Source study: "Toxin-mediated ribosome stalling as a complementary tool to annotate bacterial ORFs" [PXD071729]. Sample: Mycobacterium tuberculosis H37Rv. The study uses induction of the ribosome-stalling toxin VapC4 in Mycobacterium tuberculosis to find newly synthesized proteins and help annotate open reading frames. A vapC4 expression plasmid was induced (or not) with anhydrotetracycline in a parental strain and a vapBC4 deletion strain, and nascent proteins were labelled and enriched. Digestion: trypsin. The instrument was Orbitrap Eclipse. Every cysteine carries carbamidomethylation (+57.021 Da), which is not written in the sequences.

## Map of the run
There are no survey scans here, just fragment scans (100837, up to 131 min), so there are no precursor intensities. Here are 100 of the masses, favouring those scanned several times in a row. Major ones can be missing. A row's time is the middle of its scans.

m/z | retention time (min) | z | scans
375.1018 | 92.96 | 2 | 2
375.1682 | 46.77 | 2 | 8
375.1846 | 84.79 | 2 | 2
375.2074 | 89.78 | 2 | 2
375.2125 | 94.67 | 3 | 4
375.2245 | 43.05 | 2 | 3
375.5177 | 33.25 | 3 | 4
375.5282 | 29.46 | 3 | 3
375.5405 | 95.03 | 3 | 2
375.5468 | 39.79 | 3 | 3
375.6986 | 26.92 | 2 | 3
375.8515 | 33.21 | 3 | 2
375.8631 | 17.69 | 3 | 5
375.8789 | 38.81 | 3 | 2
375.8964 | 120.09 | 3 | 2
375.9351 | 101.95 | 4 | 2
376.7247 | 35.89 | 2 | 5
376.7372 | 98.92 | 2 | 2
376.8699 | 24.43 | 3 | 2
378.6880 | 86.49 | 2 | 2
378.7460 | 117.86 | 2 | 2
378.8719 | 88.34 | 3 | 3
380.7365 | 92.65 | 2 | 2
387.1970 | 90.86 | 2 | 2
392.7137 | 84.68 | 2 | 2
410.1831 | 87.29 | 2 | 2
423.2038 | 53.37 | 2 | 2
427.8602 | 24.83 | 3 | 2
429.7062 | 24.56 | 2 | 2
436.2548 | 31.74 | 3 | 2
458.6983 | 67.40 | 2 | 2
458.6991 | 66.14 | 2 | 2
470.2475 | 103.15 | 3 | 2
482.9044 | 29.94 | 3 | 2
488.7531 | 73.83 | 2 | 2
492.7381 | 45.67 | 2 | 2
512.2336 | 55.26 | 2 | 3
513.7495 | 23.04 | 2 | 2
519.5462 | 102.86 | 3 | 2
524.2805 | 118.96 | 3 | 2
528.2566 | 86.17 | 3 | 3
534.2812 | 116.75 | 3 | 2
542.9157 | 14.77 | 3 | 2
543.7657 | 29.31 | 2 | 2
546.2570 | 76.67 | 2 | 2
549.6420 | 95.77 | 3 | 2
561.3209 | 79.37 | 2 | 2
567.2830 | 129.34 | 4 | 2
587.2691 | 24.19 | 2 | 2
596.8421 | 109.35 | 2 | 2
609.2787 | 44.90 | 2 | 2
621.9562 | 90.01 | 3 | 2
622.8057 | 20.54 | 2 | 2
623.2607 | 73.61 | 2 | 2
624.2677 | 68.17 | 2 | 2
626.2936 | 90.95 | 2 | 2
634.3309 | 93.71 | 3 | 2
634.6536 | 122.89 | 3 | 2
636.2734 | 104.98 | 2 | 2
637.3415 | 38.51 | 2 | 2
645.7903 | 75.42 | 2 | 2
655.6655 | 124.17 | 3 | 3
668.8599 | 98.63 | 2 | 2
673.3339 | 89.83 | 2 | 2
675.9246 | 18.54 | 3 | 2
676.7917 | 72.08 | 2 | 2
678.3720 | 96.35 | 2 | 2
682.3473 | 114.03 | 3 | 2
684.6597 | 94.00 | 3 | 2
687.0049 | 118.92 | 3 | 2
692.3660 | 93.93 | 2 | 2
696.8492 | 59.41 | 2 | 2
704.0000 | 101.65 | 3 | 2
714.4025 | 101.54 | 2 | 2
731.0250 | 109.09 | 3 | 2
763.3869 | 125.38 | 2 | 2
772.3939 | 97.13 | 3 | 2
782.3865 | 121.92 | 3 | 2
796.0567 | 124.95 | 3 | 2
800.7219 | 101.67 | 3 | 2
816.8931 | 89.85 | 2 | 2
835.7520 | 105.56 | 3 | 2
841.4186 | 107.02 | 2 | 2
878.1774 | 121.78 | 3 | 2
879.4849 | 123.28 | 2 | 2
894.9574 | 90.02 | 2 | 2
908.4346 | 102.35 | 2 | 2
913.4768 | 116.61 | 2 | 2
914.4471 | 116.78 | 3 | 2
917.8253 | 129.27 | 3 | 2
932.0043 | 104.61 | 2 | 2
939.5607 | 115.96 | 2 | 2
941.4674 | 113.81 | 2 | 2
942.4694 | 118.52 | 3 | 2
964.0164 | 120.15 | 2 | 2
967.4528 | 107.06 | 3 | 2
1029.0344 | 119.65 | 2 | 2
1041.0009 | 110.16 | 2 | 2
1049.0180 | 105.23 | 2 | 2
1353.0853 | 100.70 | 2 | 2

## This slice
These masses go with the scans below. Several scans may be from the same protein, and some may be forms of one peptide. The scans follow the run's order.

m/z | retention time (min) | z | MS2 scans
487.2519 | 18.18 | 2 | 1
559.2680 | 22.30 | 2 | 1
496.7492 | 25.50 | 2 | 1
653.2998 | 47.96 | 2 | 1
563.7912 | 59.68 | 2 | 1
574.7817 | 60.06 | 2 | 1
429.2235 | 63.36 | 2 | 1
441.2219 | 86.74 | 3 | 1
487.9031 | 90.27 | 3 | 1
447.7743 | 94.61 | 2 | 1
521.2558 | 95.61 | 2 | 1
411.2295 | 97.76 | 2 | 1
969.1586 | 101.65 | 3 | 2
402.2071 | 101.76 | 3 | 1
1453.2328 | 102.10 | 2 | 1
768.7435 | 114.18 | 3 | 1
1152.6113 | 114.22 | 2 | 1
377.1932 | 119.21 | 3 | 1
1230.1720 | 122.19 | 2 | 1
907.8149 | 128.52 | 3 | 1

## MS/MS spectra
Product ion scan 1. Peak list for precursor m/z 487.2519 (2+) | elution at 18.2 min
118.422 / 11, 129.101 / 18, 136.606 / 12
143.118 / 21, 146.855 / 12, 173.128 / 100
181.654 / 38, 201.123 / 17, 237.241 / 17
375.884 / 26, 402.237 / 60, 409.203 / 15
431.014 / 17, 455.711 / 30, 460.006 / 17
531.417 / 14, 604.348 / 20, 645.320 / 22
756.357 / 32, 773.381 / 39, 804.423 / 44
Matched peaks: 402.237 [y4]; 645.320 [y6 +NE]; 773.381 [y7 +Q]; 201.123 [b2 +TV]; 756.357 [b7]; 129.101 [y1-H2O]; 173.128 [a2]
Top hit: TVQNEPSAK
How sure: 99%
Protein: Protein Rv2204c (Rv2204c, P9WMN5)

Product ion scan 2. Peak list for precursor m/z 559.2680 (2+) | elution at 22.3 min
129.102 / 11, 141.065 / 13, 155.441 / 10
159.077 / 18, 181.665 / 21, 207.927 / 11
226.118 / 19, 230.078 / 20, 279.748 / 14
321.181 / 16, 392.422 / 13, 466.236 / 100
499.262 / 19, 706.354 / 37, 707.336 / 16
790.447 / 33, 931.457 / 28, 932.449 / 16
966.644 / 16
Matched peaks: 321.181 [y3 +SSK]; 706.354 [y6 +HFT]; 931.457 [y8 +PQ]; 466.236 [y8++]; 129.102 [y1-H2O]; 159.077 [a2]; 226.118 [internal PQ]
Top hit: GEPQHFTSSK
How sure: 90%
Protein: Trehalase (Rv2402, P71741)

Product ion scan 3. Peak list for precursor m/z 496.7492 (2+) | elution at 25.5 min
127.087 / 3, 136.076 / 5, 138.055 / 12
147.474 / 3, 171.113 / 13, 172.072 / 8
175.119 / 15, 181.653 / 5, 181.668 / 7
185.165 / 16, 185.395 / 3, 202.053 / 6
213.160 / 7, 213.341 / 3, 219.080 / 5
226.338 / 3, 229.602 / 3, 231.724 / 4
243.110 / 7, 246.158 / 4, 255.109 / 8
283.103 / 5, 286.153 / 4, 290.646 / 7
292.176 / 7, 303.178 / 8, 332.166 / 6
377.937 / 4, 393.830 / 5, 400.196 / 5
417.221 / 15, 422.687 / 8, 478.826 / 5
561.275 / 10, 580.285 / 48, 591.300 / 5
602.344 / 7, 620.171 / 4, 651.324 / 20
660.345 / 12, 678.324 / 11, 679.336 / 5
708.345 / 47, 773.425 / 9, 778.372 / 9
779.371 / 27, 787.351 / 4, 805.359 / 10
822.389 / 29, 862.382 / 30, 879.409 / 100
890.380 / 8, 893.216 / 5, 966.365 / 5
Matched peaks: 175.119 [y1 +R]; 303.178 [y2 +Q]; 417.221 [y3 +N]; 580.285 [y4 +Y]; 290.646 [y4++]; 651.324 [y5 +A]; 708.345 [y6 +G]; 822.389 [y7 +N]; 879.409 [y8 +G]; 171.113 [b2 +IG]; 286.153 [y2-NH3]; 400.196 [y3-NH3]; 805.359 [y7-NH3]; 862.382 [y8-NH3]; 172.072 [internal GN]; 243.110 [internal NQ]; 136.076 [imm(Y)]
Top hit: IGNGAYNQR
How sure: 99%
Protein: Trehalase (Rv2402, P71741)

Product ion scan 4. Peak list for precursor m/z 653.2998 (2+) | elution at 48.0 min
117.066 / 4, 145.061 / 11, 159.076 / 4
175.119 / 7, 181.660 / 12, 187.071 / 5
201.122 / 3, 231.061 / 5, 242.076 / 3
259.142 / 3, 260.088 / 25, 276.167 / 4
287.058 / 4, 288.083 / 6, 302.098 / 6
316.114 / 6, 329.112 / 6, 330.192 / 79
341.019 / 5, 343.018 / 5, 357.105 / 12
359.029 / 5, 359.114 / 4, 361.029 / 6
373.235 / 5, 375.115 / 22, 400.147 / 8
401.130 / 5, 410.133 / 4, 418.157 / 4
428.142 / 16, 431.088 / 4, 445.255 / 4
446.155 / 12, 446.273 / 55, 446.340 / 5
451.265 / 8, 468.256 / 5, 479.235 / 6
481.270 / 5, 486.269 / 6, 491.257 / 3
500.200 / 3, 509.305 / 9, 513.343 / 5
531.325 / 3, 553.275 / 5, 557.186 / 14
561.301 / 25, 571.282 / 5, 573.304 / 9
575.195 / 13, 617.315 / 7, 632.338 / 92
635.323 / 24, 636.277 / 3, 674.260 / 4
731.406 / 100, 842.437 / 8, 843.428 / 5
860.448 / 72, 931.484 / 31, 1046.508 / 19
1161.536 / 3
Matched peaks: 175.119 [y1 +R]; 276.167 [y2 +T]; 446.273 [y4 +GL]; 561.301 [y5 +D]; 632.338 [y6 +A]; 731.406 [y7 +V]; 860.448 [y8 +E]; 931.484 [y9 +A]; 1046.508 [y10 +D]; 1161.536 [y11 +D]; 145.061 [b2 +SG]; 260.088 [b3 +D]; 375.115 [b4 +D]; 446.155 [b5 +A]; 575.195 [b6 +E]; 674.260 [b7 +V]; 259.142 [y2-NH3]; 842.437 [y8-H2O]; 843.428 [y8-NH3]; 242.076 [b3-H2O]; 357.105 [b4-H2O]; 428.142 [b5-H2O]; 557.186 [b6-H2O]; 117.066 [a2]; 418.157 [a5]; 159.076 [internal DA-CO]; 187.071 [internal DA]; 231.061 [internal DD]; 288.083 [internal GDD]; 302.098 [internal DDA]; 316.114 [internal DAE]
Top hit: SGDDAEVADGLTR
How sure: 99%
Protein: DUF3263 domain-containing protein (Rv0430, P96276)

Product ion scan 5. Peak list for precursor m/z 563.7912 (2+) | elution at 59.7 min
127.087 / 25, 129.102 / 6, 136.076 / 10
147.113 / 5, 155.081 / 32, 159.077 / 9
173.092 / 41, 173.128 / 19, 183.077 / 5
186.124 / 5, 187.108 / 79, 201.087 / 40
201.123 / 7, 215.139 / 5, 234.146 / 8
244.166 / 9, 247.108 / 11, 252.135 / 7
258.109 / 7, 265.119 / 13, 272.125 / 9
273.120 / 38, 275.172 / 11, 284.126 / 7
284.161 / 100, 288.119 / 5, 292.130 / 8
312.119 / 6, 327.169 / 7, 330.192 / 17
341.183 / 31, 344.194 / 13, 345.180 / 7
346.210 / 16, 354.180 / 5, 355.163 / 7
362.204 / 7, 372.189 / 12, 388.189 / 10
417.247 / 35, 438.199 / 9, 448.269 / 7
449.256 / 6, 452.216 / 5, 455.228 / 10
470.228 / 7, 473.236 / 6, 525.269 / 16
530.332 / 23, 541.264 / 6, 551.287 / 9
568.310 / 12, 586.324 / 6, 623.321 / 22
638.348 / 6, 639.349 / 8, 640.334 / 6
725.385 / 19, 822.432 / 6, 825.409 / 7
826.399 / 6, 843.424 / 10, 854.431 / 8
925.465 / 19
Matched peaks: 187.108 [y2 +PA]; 284.161 [y3 +P]; 341.183 [y4 +G]; 470.228 [y5 +E]; 541.264 [y6 +A]; 159.077 [b2 +TG]; 273.120 [b3 +N]; 372.189 [b4 +V]; 473.236 [b5 +T]; 586.324 [b6 +L]; 843.424 [b9 +AEG]; 452.216 [y5-H2O]; 354.180 [b4-H2O]; 355.163 [b4-NH3]; 455.228 [b5-H2O]; 568.310 [b6-H2O]; 639.349 [b7-H2O]; 640.334 [b7-NH3]; 825.409 [b9-H2O]; 826.399 [b9-NH3]; 344.194 [a4]; 252.135 [internal GPP]; 258.109 [internal AEG]; 284.126 [internal EGP]
Top hit: TGNVTLAEGPPA
How sure: 99%
Protein: Serine protease, putative (MT0133, L7N4F0)
Probably mixed in: AEAESLYQSK/2 at m/z 563.28, with 147.113 [y1]; 201.087 [b2]; 234.146 [y2]; 272.125 [b3]; 362.204 [y3]; 525.269 [y4]; 638.348 [y5]; 725.385 [y6]; 854.431 [y7]; 925.465 [y8]

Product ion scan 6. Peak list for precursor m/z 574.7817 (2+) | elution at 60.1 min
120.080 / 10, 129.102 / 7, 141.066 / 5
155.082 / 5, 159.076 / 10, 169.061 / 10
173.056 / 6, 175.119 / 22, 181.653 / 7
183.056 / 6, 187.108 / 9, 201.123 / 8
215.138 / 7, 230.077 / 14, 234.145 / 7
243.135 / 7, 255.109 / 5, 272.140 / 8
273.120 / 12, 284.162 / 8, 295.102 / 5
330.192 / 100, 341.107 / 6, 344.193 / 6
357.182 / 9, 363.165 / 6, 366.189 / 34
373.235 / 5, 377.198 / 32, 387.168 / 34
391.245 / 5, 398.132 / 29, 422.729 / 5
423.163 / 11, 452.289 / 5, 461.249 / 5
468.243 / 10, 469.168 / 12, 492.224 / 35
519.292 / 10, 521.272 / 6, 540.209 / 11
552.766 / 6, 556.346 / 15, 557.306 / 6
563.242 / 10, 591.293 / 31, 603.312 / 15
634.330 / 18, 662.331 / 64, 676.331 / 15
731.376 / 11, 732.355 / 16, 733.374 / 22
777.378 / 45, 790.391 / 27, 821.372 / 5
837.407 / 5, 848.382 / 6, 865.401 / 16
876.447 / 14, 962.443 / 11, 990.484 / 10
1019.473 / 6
Against scan 5, this peptide measures about 21.98 Da heavier. Shared peaks include scan 5's b2, b3, y2 and y3. Moved by the same mass: that scan's b9 to 865.401, y6 to 563.242.
Matched peaks: 187.108 [y2 +PA]; 284.162 [y3 +P]; 563.242 [y6 +AE(+21.98)G]; 676.331 [y7 +L]; 777.378 [y8 +T]; 876.447 [y9 +V]; 990.484 [y10 +N]; 159.076 [b2 +TG]; 273.120 [b3 +N]; 865.401 [b9]; 962.443 [b10 +P]; 141.066 [b2-H2O]; 255.109 [b3-H2O]; 848.382 [b9-NH3]; 837.407 [a9]
Top hit: TGNVTLAEGPPA, carrying a sodium ion in place of a proton (+21.982 Da) at an undetermined site
How sure: 90%
Protein: Serine protease, putative (MT0133, L7N4F0)

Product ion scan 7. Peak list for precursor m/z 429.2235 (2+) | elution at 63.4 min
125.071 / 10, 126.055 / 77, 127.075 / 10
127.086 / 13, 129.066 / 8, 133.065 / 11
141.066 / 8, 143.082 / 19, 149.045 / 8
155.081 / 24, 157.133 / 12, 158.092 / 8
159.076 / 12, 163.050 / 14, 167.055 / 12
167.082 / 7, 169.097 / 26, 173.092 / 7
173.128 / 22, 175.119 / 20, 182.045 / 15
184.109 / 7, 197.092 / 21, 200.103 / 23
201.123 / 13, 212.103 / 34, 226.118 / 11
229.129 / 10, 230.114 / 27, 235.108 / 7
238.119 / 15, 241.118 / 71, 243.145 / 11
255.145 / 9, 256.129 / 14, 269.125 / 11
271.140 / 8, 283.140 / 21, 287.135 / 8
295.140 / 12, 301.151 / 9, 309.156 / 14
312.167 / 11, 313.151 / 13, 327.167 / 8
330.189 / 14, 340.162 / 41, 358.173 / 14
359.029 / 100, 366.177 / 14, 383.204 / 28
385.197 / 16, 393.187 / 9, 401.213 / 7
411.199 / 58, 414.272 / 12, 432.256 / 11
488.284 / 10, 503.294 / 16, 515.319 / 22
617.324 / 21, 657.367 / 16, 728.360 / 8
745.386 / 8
Matched peaks: no assignments
Top hit: none found

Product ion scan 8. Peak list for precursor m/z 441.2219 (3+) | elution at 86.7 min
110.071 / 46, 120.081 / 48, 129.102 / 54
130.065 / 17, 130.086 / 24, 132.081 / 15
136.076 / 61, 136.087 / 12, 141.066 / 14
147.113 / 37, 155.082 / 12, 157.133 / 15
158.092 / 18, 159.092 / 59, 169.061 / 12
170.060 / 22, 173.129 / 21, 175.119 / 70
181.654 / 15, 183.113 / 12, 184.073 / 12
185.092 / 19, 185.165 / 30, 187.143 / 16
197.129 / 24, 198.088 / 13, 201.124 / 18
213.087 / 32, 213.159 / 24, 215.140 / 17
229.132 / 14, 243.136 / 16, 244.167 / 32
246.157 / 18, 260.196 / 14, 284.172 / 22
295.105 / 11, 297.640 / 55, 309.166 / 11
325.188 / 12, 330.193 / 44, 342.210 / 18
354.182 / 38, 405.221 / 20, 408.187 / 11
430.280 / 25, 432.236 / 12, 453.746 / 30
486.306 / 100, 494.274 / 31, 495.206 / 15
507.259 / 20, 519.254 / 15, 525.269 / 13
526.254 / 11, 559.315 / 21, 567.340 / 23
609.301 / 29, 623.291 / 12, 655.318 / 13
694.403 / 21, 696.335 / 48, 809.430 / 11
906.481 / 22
Matched peaks: 175.119 [y1 +R]; 486.306 [y4 +PTL]; 694.403 [y6 +AH]; 809.430 [y7 +D]; 405.221 [y7++]; 906.481 [y8 +P]; 453.746 [y8++]; 169.061 [b2-NH3]; 158.092 [a2]; 110.071 [imm(H)]
Top hit: ANTEPDAHPTLR
How sure: 90%
Protein: Trehalase (Rv2402, P71741)

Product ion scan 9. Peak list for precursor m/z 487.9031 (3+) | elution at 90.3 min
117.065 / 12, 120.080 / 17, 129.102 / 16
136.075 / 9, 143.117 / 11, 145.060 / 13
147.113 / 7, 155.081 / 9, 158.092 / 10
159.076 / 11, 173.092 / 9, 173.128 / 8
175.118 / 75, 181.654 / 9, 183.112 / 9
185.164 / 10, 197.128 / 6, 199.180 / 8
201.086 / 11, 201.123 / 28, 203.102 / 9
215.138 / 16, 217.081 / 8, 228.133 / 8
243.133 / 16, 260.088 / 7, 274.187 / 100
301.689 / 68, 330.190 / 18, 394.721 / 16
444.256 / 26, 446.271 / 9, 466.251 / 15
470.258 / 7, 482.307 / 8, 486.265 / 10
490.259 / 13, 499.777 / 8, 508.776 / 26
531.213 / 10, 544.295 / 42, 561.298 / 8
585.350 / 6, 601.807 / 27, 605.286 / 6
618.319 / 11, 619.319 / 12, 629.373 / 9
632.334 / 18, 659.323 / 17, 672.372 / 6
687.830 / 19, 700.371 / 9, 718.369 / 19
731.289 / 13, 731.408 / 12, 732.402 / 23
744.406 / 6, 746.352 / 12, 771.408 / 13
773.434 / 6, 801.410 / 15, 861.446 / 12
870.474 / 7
Compared with scan 4, this peptide measures about 156.10 Da heavier. Shared peaks include that scan's b2, b3 and y1.
Matched peaks: 175.118 [y1 +R]; 301.689 [y5++]; 394.721 [y7++ +AD]; 444.256 [y8++ +V]; 508.776 [y9++ +E]; 544.295 [y10++ +A]; 601.807 [y11++ +D]; 659.323 [y12++ +D]; 687.830 [y13++ +G]; 145.060 [b2 +SG]; 260.088 [b3 +D]; 158.092 [y1-NH3]; 585.350 [y5-NH3]; 700.371 [y6-NH3]; 771.408 [y7-NH3]; 870.474 [y8-NH3]; 117.065 [a2]
Top hit: SGDDAEVADGLTRR
How sure: 99%
Protein: DUF3263 domain-containing protein (Rv0430, P96276)
Probably mixed in: TRLDSVER/2 at m/z 488.26, with 486.265 [b4]; 490.259 [y4]; 605.286 [y5]; 718.369 [y6]; 801.410 [b7]

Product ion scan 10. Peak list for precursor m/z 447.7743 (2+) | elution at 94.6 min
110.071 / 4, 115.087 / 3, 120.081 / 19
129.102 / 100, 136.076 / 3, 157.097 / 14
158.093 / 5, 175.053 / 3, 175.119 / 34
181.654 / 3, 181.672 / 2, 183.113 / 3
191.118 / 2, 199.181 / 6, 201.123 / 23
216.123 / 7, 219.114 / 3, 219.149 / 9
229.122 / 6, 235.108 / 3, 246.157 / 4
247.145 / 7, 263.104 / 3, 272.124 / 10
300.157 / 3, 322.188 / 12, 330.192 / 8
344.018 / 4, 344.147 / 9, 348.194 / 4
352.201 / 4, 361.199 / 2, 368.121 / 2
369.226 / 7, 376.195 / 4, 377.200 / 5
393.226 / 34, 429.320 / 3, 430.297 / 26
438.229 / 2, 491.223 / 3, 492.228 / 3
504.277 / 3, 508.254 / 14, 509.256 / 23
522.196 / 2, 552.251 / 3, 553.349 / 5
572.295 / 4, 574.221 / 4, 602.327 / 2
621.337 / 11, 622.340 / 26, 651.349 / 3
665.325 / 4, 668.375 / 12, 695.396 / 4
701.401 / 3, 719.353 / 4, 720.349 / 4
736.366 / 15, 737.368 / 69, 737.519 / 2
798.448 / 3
Matched peaks: 175.119 [y1 +R]; 369.226 [y3 +PP]; 553.349 [y5 +AL]; 668.375 [y6 +D]; 158.093 [y1-NH3]; 352.201 [y3-NH3]; 651.349 [y6-NH3]; 199.181 [a2]
Top hit: LLDALPPR
How sure: 90%
Protein: DUF2277 domain-containing protein (Rv2828A, I6YAC9)
Probably mixed in: GVDLDFAR/2 at m/z 446.73, with 157.097 [b2]; 246.157 [y2]; 272.124 [b3]; 393.226 [y3]; 508.254 [y4]; 621.337 [y5]; 736.366 [y6]

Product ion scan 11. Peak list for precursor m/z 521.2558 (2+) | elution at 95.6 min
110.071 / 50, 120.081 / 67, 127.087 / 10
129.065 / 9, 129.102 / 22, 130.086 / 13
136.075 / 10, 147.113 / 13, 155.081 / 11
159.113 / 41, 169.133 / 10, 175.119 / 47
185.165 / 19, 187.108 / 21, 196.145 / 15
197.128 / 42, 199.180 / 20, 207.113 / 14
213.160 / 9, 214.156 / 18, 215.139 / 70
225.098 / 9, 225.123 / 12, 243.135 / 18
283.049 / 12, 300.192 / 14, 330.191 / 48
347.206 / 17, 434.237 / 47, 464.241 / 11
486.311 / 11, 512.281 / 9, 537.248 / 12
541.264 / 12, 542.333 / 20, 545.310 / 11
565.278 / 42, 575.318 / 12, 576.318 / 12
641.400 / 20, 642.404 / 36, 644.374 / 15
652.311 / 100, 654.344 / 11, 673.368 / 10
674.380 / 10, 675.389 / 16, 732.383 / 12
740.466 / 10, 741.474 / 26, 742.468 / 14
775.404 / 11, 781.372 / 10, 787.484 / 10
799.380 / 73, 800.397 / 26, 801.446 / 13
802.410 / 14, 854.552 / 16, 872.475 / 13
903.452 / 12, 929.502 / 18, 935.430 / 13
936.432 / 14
Matched peaks: 175.119 [y1 +R]; 347.206 [y3 +AT]; 434.237 [y4 +S]; 565.278 [y5 +M]; 652.311 [y6 +S]; 799.380 [y7 +F]; 243.135 [b2 +EL]; 781.372 [y7-H2O]; 225.123 [b2-H2O]; 215.139 [a2]; 120.081 [imm(F)]
Top hit: ELFSMSATR
How sure: 99%
Protein: DUF3263 domain-containing protein (Rv0430, P96276)
Probably mixed in: SVIVVGPQLK/2 at m/z 520.33, with 147.113 [y1]; 187.108 [b2]; 300.192 [b3]; 542.333 [y5]; 641.400 [y6]; 740.466 [y7]

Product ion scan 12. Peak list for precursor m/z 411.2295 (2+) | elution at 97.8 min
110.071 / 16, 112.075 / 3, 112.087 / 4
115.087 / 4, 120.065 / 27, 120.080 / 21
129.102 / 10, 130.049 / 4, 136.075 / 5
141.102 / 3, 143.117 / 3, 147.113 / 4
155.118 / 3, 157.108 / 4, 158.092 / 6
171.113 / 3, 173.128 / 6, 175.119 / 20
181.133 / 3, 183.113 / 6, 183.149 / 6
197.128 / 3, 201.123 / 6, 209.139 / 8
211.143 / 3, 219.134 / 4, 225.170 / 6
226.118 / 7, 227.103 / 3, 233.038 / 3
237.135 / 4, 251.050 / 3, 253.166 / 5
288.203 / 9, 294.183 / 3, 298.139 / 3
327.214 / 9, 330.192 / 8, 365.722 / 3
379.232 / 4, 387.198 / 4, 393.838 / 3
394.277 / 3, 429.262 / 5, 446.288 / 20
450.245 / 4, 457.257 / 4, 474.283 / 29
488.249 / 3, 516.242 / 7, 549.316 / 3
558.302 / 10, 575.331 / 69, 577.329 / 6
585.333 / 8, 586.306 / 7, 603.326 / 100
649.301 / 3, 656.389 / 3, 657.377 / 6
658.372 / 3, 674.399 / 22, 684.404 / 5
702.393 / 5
Matched peaks: 120.065 [y1 +T]; 219.134 [y2 +V]; 327.214 [b3 +RLG]; 474.283 [b4 +F]; 603.326 [b5 +E]; 702.393 [b6 +V]; 201.123 [y2-H2O]; 253.166 [b2-NH3]; 457.257 [b4-NH3]; 446.288 [a4]; 575.331 [a5]; 674.399 [a6]; 112.087 [imm(R-NH3)]; 120.080 [imm(F)]
Top hit: RLGFEVT
How sure: 98%
Protein: DUF3263 domain-containing protein (Rv0430, P96276)

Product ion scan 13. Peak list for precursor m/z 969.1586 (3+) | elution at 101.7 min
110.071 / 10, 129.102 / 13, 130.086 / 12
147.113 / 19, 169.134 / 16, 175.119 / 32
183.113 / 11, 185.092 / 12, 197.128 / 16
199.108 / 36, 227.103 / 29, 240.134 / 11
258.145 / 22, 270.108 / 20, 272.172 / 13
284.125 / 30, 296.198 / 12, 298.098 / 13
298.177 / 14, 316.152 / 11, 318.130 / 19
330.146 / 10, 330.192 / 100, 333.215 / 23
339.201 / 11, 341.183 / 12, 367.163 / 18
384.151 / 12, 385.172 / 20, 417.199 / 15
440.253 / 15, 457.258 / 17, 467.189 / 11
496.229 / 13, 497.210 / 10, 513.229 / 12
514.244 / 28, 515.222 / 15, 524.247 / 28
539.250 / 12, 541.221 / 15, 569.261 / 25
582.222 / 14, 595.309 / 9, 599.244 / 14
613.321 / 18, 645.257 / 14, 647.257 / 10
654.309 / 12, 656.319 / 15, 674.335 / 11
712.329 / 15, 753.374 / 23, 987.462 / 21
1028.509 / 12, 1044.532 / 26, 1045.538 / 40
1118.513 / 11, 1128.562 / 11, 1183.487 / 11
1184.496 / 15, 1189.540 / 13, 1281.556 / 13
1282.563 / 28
Matched peaks: 175.119 [y1 +R]; 272.172 [y2 +P]; 987.462 [y11]; 1118.513 [y12 +M]; 1189.540 [y13 +A]
Top hit: GAGGLPSAAIGGGVAVGEPVVAMGNSGGQGGTPR
How sure: 60%
Protein: Serine protease, putative (MT0133, L7N4F0), if the peptide is right
Probably mixed in: SGVCHIVADDELDAYDR/2 at m/z 967.93, with 524.247 [y4]; 541.221 [b5]; 753.374 [b7]; 1281.556 [y11]

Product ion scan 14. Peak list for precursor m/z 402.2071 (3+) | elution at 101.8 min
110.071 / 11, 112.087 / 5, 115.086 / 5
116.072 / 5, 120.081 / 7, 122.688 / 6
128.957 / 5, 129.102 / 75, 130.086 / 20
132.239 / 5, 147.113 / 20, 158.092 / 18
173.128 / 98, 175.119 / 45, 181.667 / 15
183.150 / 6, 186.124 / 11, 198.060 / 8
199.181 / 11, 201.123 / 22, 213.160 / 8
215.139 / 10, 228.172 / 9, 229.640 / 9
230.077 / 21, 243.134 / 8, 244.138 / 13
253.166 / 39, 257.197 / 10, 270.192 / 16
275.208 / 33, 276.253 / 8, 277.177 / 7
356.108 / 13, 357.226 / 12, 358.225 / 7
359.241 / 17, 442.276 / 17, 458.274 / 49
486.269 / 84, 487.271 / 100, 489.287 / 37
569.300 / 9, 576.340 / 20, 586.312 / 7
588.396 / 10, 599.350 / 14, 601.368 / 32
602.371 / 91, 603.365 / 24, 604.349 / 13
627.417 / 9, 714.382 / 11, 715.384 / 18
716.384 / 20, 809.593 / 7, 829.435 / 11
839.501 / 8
Matched peaks: no assignments
Top hit: no reliable match

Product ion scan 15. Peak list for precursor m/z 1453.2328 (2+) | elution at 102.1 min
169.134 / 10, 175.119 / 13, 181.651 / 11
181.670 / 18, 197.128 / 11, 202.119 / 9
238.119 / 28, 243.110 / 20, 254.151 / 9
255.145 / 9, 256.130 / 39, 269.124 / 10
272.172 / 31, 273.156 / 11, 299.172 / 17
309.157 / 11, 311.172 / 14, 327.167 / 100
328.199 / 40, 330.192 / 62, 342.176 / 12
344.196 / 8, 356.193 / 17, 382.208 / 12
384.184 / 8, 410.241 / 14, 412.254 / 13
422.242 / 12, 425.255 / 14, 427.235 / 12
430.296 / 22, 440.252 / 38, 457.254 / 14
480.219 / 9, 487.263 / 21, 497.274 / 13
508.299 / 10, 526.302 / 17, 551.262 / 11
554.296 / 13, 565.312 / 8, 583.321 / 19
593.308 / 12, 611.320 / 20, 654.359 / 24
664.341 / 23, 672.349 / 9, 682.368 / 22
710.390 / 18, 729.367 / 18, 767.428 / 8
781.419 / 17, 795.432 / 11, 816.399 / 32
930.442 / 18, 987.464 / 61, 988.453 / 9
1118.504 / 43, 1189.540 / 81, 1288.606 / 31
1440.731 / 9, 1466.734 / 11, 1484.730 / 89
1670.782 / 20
Matched peaks: 175.119 [y1 +R]; 272.172 [y2 +P]; 487.263 [y5 +GGT]; 672.349 [y7 +GQ]; 729.367 [y8 +G]; 816.399 [y9 +S]; 930.442 [y10 +N]; 987.464 [y11 +G]; 1118.504 [y12 +M]; 1189.540 [y13 +A]; 1288.606 [y14 +V]; 1484.730 [y16 +PV]; 1670.782 [y18 +GE]; 243.110 [b4]; 356.193 [b5 +L]; 611.320 [b8 +PSA]; 795.432 [b10 +AI]; 255.145 [y2-NH3]; 1466.734 [y16-H2O]; 593.308 [b8-H2O]; 664.341 [b9-H2O]; 328.199 [a5]; 583.321 [a8]; 169.134 [internal PV-CO]; 197.128 [internal PV]; 238.119 [internal PSA-H2O]; 256.130 [internal PSA]; 299.172 [internal AGGL]; 327.167 [internal PSAA]; 440.252 [internal PSAAI]; 497.274 [internal PSAAIG]
Top hit: GAGGLPSAAIGGGVAVGEPVVAMGNSGGQGGTPR
How sure: 99%
Protein: Serine protease, putative (MT0133, L7N4F0)

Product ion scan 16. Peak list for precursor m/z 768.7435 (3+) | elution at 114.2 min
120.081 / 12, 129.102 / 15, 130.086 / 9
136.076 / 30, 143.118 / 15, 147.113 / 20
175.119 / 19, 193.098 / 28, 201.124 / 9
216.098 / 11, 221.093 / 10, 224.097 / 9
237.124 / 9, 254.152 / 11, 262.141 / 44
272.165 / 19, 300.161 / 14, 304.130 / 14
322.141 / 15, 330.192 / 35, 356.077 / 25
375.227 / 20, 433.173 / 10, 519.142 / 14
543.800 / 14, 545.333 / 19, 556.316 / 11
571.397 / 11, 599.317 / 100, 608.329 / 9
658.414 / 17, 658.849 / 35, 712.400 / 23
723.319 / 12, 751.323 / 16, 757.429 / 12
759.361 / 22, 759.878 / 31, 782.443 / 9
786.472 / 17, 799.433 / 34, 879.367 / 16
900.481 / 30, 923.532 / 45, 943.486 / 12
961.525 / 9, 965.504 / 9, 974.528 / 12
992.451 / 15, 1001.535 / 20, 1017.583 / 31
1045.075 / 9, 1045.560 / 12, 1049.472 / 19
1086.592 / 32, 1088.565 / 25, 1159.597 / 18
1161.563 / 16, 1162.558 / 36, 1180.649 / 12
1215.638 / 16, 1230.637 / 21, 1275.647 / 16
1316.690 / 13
Matched peaks: 175.119 [y1 +R]; 599.317 [y5]; 300.161 [y5++]; 712.400 [y6 +L]; 799.433 [y7 +S]; 900.481 [y8 +T]; 1001.535 [y9 +T]; 1088.565 [y10 +S]; 1159.597 [y11 +A]; 1230.637 [y12 +A]; 272.165 [b3 +GLT]; 254.152 [b3-H2O]; 759.361 [b8-H2O]; 943.486 [b10-H2O]; 143.118 [a2]; 136.076 [imm(Y)]
Top hit: GLTYSPTGALLAASTTSLPETPR
How sure: 90%
Protein: Trehalase (Rv2402, P71741)
Probably mixed in: GYTEYHQLGLIDK/2 at m/z 768.89, with 147.113 [y1]; 221.093 [b2]; 262.141 [y2]; 322.141 [b3]; 375.227 [y3]; 545.333 [y5]; 658.414 [y6]; 786.472 [y7]; 879.367 [b7]; 923.532 [y8]; 992.451 [b8]; 1049.472 [b9]; 1086.592 [y9]; 1162.558 [b10]; 1215.638 [y10]; 1275.647 [b11]; 1316.690 [y11]

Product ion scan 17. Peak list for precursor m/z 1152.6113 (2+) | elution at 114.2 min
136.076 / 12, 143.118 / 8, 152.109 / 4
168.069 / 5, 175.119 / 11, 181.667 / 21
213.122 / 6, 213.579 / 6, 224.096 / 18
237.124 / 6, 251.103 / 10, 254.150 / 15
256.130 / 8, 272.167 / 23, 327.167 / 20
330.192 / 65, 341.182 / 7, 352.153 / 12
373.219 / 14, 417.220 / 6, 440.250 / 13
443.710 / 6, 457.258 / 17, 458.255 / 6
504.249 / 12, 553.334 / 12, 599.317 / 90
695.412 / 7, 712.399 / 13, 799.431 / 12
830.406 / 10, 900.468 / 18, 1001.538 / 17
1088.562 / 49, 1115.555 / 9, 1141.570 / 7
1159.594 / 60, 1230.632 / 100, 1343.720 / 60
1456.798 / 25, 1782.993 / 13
The same neutral mass as scan 16, at another charge and at about the same time. Recurring here: scan 16's y5, y6, y7, y8, y9, y10, y11 and y12.
Matched peaks: 175.119 [y1 +R]; 272.167 [y2 +P]; 373.219 [y3 +T]; 599.317 [y5 +PE]; 712.399 [y6 +L]; 799.431 [y7 +S]; 900.468 [y8 +T]; 1001.538 [y9 +T]; 1088.562 [y10 +S]; 1159.594 [y11 +A]; 1230.632 [y12 +A]; 1343.720 [y13 +L]; 1456.798 [y14 +L]; 1141.570 [y11-H2O]; 254.150 [b3-H2O]; 417.220 [b4-H2O]; 504.249 [b5-H2O]; 830.406 [b9-H2O]; 143.118 [a2]; 251.103 [internal YS]; 256.130 [internal PTG]; 327.167 [internal PTGA]; 352.153 [internal TYS]; 440.250 [internal PTGAL]; 553.334 [internal PTGALL]; 136.076 [imm(Y)]
Top hit: GLTYSPTGALLAASTTSLPETPR
How sure: 99%
Protein: Trehalase (Rv2402, P71741)

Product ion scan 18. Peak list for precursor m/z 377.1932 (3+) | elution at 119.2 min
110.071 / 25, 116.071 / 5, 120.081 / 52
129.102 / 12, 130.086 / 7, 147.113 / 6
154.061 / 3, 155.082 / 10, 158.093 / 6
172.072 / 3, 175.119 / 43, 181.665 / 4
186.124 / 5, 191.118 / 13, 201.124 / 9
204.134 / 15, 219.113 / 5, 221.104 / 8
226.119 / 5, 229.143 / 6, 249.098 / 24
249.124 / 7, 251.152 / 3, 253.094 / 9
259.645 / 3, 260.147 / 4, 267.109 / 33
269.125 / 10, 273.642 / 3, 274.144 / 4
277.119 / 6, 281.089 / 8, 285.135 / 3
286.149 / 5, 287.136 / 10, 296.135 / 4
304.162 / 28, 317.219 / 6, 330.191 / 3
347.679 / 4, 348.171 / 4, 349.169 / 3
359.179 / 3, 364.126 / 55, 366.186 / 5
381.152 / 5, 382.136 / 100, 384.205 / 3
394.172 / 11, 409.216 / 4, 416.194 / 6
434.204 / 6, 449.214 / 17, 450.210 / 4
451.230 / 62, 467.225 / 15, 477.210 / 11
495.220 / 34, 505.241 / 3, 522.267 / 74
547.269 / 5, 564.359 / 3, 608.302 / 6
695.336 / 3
Matched peaks: 175.119 [y1 +R]; 304.162 [y2 +E]; 451.230 [y3 +F]; 226.119 [y3++]; 522.267 [y4 +A]; 267.109 [b2 +EH]; 382.136 [b3 +D]; 495.220 [b4 +I]; 608.302 [b5 +L]; 158.093 [y1-NH3]; 286.149 [y2-H2O]; 287.136 [y2-NH3]; 434.204 [y3-NH3]; 505.241 [y4-NH3]; 249.098 [b2-H2O]; 364.126 [b3-H2O]; 477.210 [b4-H2O]; 467.225 [a4]; 191.118 [internal AF-CO]; 219.113 [internal AF]; 249.124 [internal FE-CO]; 253.094 [internal HD]; 277.119 [internal FE]; 110.071 [imm(H)]; 120.081 [imm(F)]
Top hit: EHDILAFER
How sure: 99%
Protein: DUF3263 domain-containing protein (Rv0430, P96276)

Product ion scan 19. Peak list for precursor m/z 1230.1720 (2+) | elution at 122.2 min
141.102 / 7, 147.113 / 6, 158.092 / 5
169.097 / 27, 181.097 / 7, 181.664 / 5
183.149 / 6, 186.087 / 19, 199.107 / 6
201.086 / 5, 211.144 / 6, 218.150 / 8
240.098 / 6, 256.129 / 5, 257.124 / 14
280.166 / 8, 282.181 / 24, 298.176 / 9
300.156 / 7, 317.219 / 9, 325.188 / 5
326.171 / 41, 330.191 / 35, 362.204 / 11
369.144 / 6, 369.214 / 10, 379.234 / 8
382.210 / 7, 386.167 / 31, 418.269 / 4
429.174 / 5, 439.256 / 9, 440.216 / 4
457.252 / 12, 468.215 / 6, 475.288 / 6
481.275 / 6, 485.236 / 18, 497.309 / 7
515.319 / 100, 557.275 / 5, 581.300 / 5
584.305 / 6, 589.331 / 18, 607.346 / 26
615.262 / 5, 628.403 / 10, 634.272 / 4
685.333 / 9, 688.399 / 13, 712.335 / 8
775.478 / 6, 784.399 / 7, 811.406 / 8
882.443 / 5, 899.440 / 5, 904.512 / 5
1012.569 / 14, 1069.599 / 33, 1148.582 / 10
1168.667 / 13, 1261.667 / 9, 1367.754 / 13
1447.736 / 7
Matched peaks: 147.113 [y1 +K]; 362.204 [y3 +NT]; 475.288 [y4 +I]; 589.331 [y5 +N]; 688.399 [y6 +V]; 1012.569 [y9 +PQV]; 1069.599 [y10 +G]; 1168.667 [y11 +V]; 1367.754 [y13 +AQ]; 169.097 [b2 +PA]; 282.181 [b3 +L]; 379.234 [b4 +P]; 607.346 [b6 +LD]; 141.102 [a2]; 256.129 [internal PSA]; 325.188 [internal PQV]; 326.171 [internal PLD]; 382.210 [internal QVGP]; 439.256 [internal LPLD]; 557.275 [internal PSAMVA]
Top hit: PALPLDPSAMVAQVGPQVVNINTK
How sure: 99%
Protein: Serine protease, putative (MT0133, L7N4F0)

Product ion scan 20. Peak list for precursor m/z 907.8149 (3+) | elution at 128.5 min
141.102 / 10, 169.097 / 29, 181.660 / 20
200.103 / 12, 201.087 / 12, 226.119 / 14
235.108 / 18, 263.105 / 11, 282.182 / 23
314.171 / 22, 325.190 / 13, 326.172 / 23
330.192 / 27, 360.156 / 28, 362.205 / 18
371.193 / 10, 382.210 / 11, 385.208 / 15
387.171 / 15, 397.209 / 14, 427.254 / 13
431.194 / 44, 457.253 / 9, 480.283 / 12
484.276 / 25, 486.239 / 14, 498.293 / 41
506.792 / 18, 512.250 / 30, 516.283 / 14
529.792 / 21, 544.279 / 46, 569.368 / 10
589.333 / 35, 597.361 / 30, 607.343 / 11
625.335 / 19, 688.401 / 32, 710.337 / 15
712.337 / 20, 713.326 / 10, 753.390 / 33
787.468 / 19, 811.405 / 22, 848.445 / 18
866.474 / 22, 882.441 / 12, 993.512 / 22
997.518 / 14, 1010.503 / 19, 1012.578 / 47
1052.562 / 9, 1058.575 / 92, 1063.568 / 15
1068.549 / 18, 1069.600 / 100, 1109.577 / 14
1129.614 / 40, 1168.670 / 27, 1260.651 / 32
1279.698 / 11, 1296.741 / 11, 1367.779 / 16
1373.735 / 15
Relative to scan 19, this peptide measures about 262.09 Da heavier. The peaks in common include that scan's y3, y5, y6, y9, y10, y11 and y13. Shifted by that mass: scan 19's b2 to 431.194 (b4 here), b3 to 544.279 (b5 here).
Matched peaks: 362.205 [y3 +NTK]; 589.333 [y5 +NI]; 688.401 [y6 +V]; 787.468 [y7 +V]; 1012.578 [y9 +PQ]; 506.792 [y9++]; 1069.600 [y10 +G]; 1168.670 [y11 +V]; 1296.741 [y12 +Q]; 1367.779 [y13 +A]; 263.105 [b2 +DF]; 360.156 [b3 +P]; 431.194 [b4 +A]; 544.279 [b5 +L]; 1052.562 [y10-NH3]; 1279.698 [y12-NH3]; 235.108 [a2]; 516.283 [a5]; 282.182 [internal PAL]; 325.190 [internal PQV]; 326.172 [internal PLD]; 382.210 [internal QVGP]; 387.171 [internal PSAM]; 486.239 [internal PSAMV]; 607.343 [internal PALPLD]
Top hit: DFPALPLDPSAMVAQVGPQVVNINTK
How sure: 99%
Protein: Serine protease, putative (MT0133, L7N4F0)

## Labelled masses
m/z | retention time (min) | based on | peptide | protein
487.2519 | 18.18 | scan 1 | TVQNEPSAK | Rv2204c
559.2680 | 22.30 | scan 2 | GEPQHFTSSK | Rv2402
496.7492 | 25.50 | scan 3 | IGNGAYNQR | Rv2402
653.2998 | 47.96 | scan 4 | SGDDAEVADGLTR | DUF3263 domain-containing protein (P96276)
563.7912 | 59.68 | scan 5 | TGNVTLAEGPPA | Serine protease, putative (L7N4F0)
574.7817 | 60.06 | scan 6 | TGNVTLAEGPPA with a sodium ion in place of a proton (+21.982 Da); the site is not settled | Serine protease, putative (L7N4F0)
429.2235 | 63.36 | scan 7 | no label | -
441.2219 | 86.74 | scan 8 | ANTEPDAHPTLR | Rv2402
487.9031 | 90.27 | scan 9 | SGDDAEVADGLTRR | DUF3263 domain-containing protein (P96276)
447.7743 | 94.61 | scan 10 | LLDALPPR | DUF2277 domain-containing protein (I6YAC9)
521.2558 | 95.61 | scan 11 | ELFSMSATR | DUF3263 domain-containing protein (P96276)
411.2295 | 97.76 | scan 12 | RLGFEVT | DUF3263 domain-containing protein (P96276)
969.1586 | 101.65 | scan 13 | GAGGLPSAAIGGGVAVGEPVVAMGNSGGQGGTPR (uncertain) | Serine protease, putative (L7N4F0), if the peptide is right
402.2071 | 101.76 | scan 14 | no label | -
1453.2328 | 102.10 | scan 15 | GAGGLPSAAIGGGVAVGEPVVAMGNSGGQGGTPR | Serine protease, putative (L7N4F0)
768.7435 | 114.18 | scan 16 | GLTYSPTGALLAASTTSLPETPR | Rv2402
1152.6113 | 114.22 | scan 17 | GLTYSPTGALLAASTTSLPETPR | Rv2402
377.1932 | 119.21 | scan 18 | EHDILAFER | DUF3263 domain-containing protein (P96276)
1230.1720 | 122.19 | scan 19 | PALPLDPSAMVAQVGPQVVNINTK | Serine protease, putative (L7N4F0)
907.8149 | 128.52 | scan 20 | DFPALPLDPSAMVAQVGPQVVNINTK | Serine protease, putative (L7N4F0)

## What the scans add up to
- Scans 2, 3, 8, 16 and 17: 4 peptides of Trehalase (Rv2402, P71741). These scans cover residues 211-222, 304-326, 409-417 and 470-479 of its 680 residues.
- Scans 4, 9, 11, 12 and 18: 5 peptides of DUF3263 domain-containing protein (Rv0430, P96276). These scans cover residues 11-33, 48-56 and 96-102 of its 102 residues.
- Scans 5, 6, 15, 19 and 20: 4 peptides of Serine protease, putative (MT0133, L7N4F0). These scans cover residues 44-69, 134-167 and 344-355 of its 355 residues. Scan 13 may belong here too.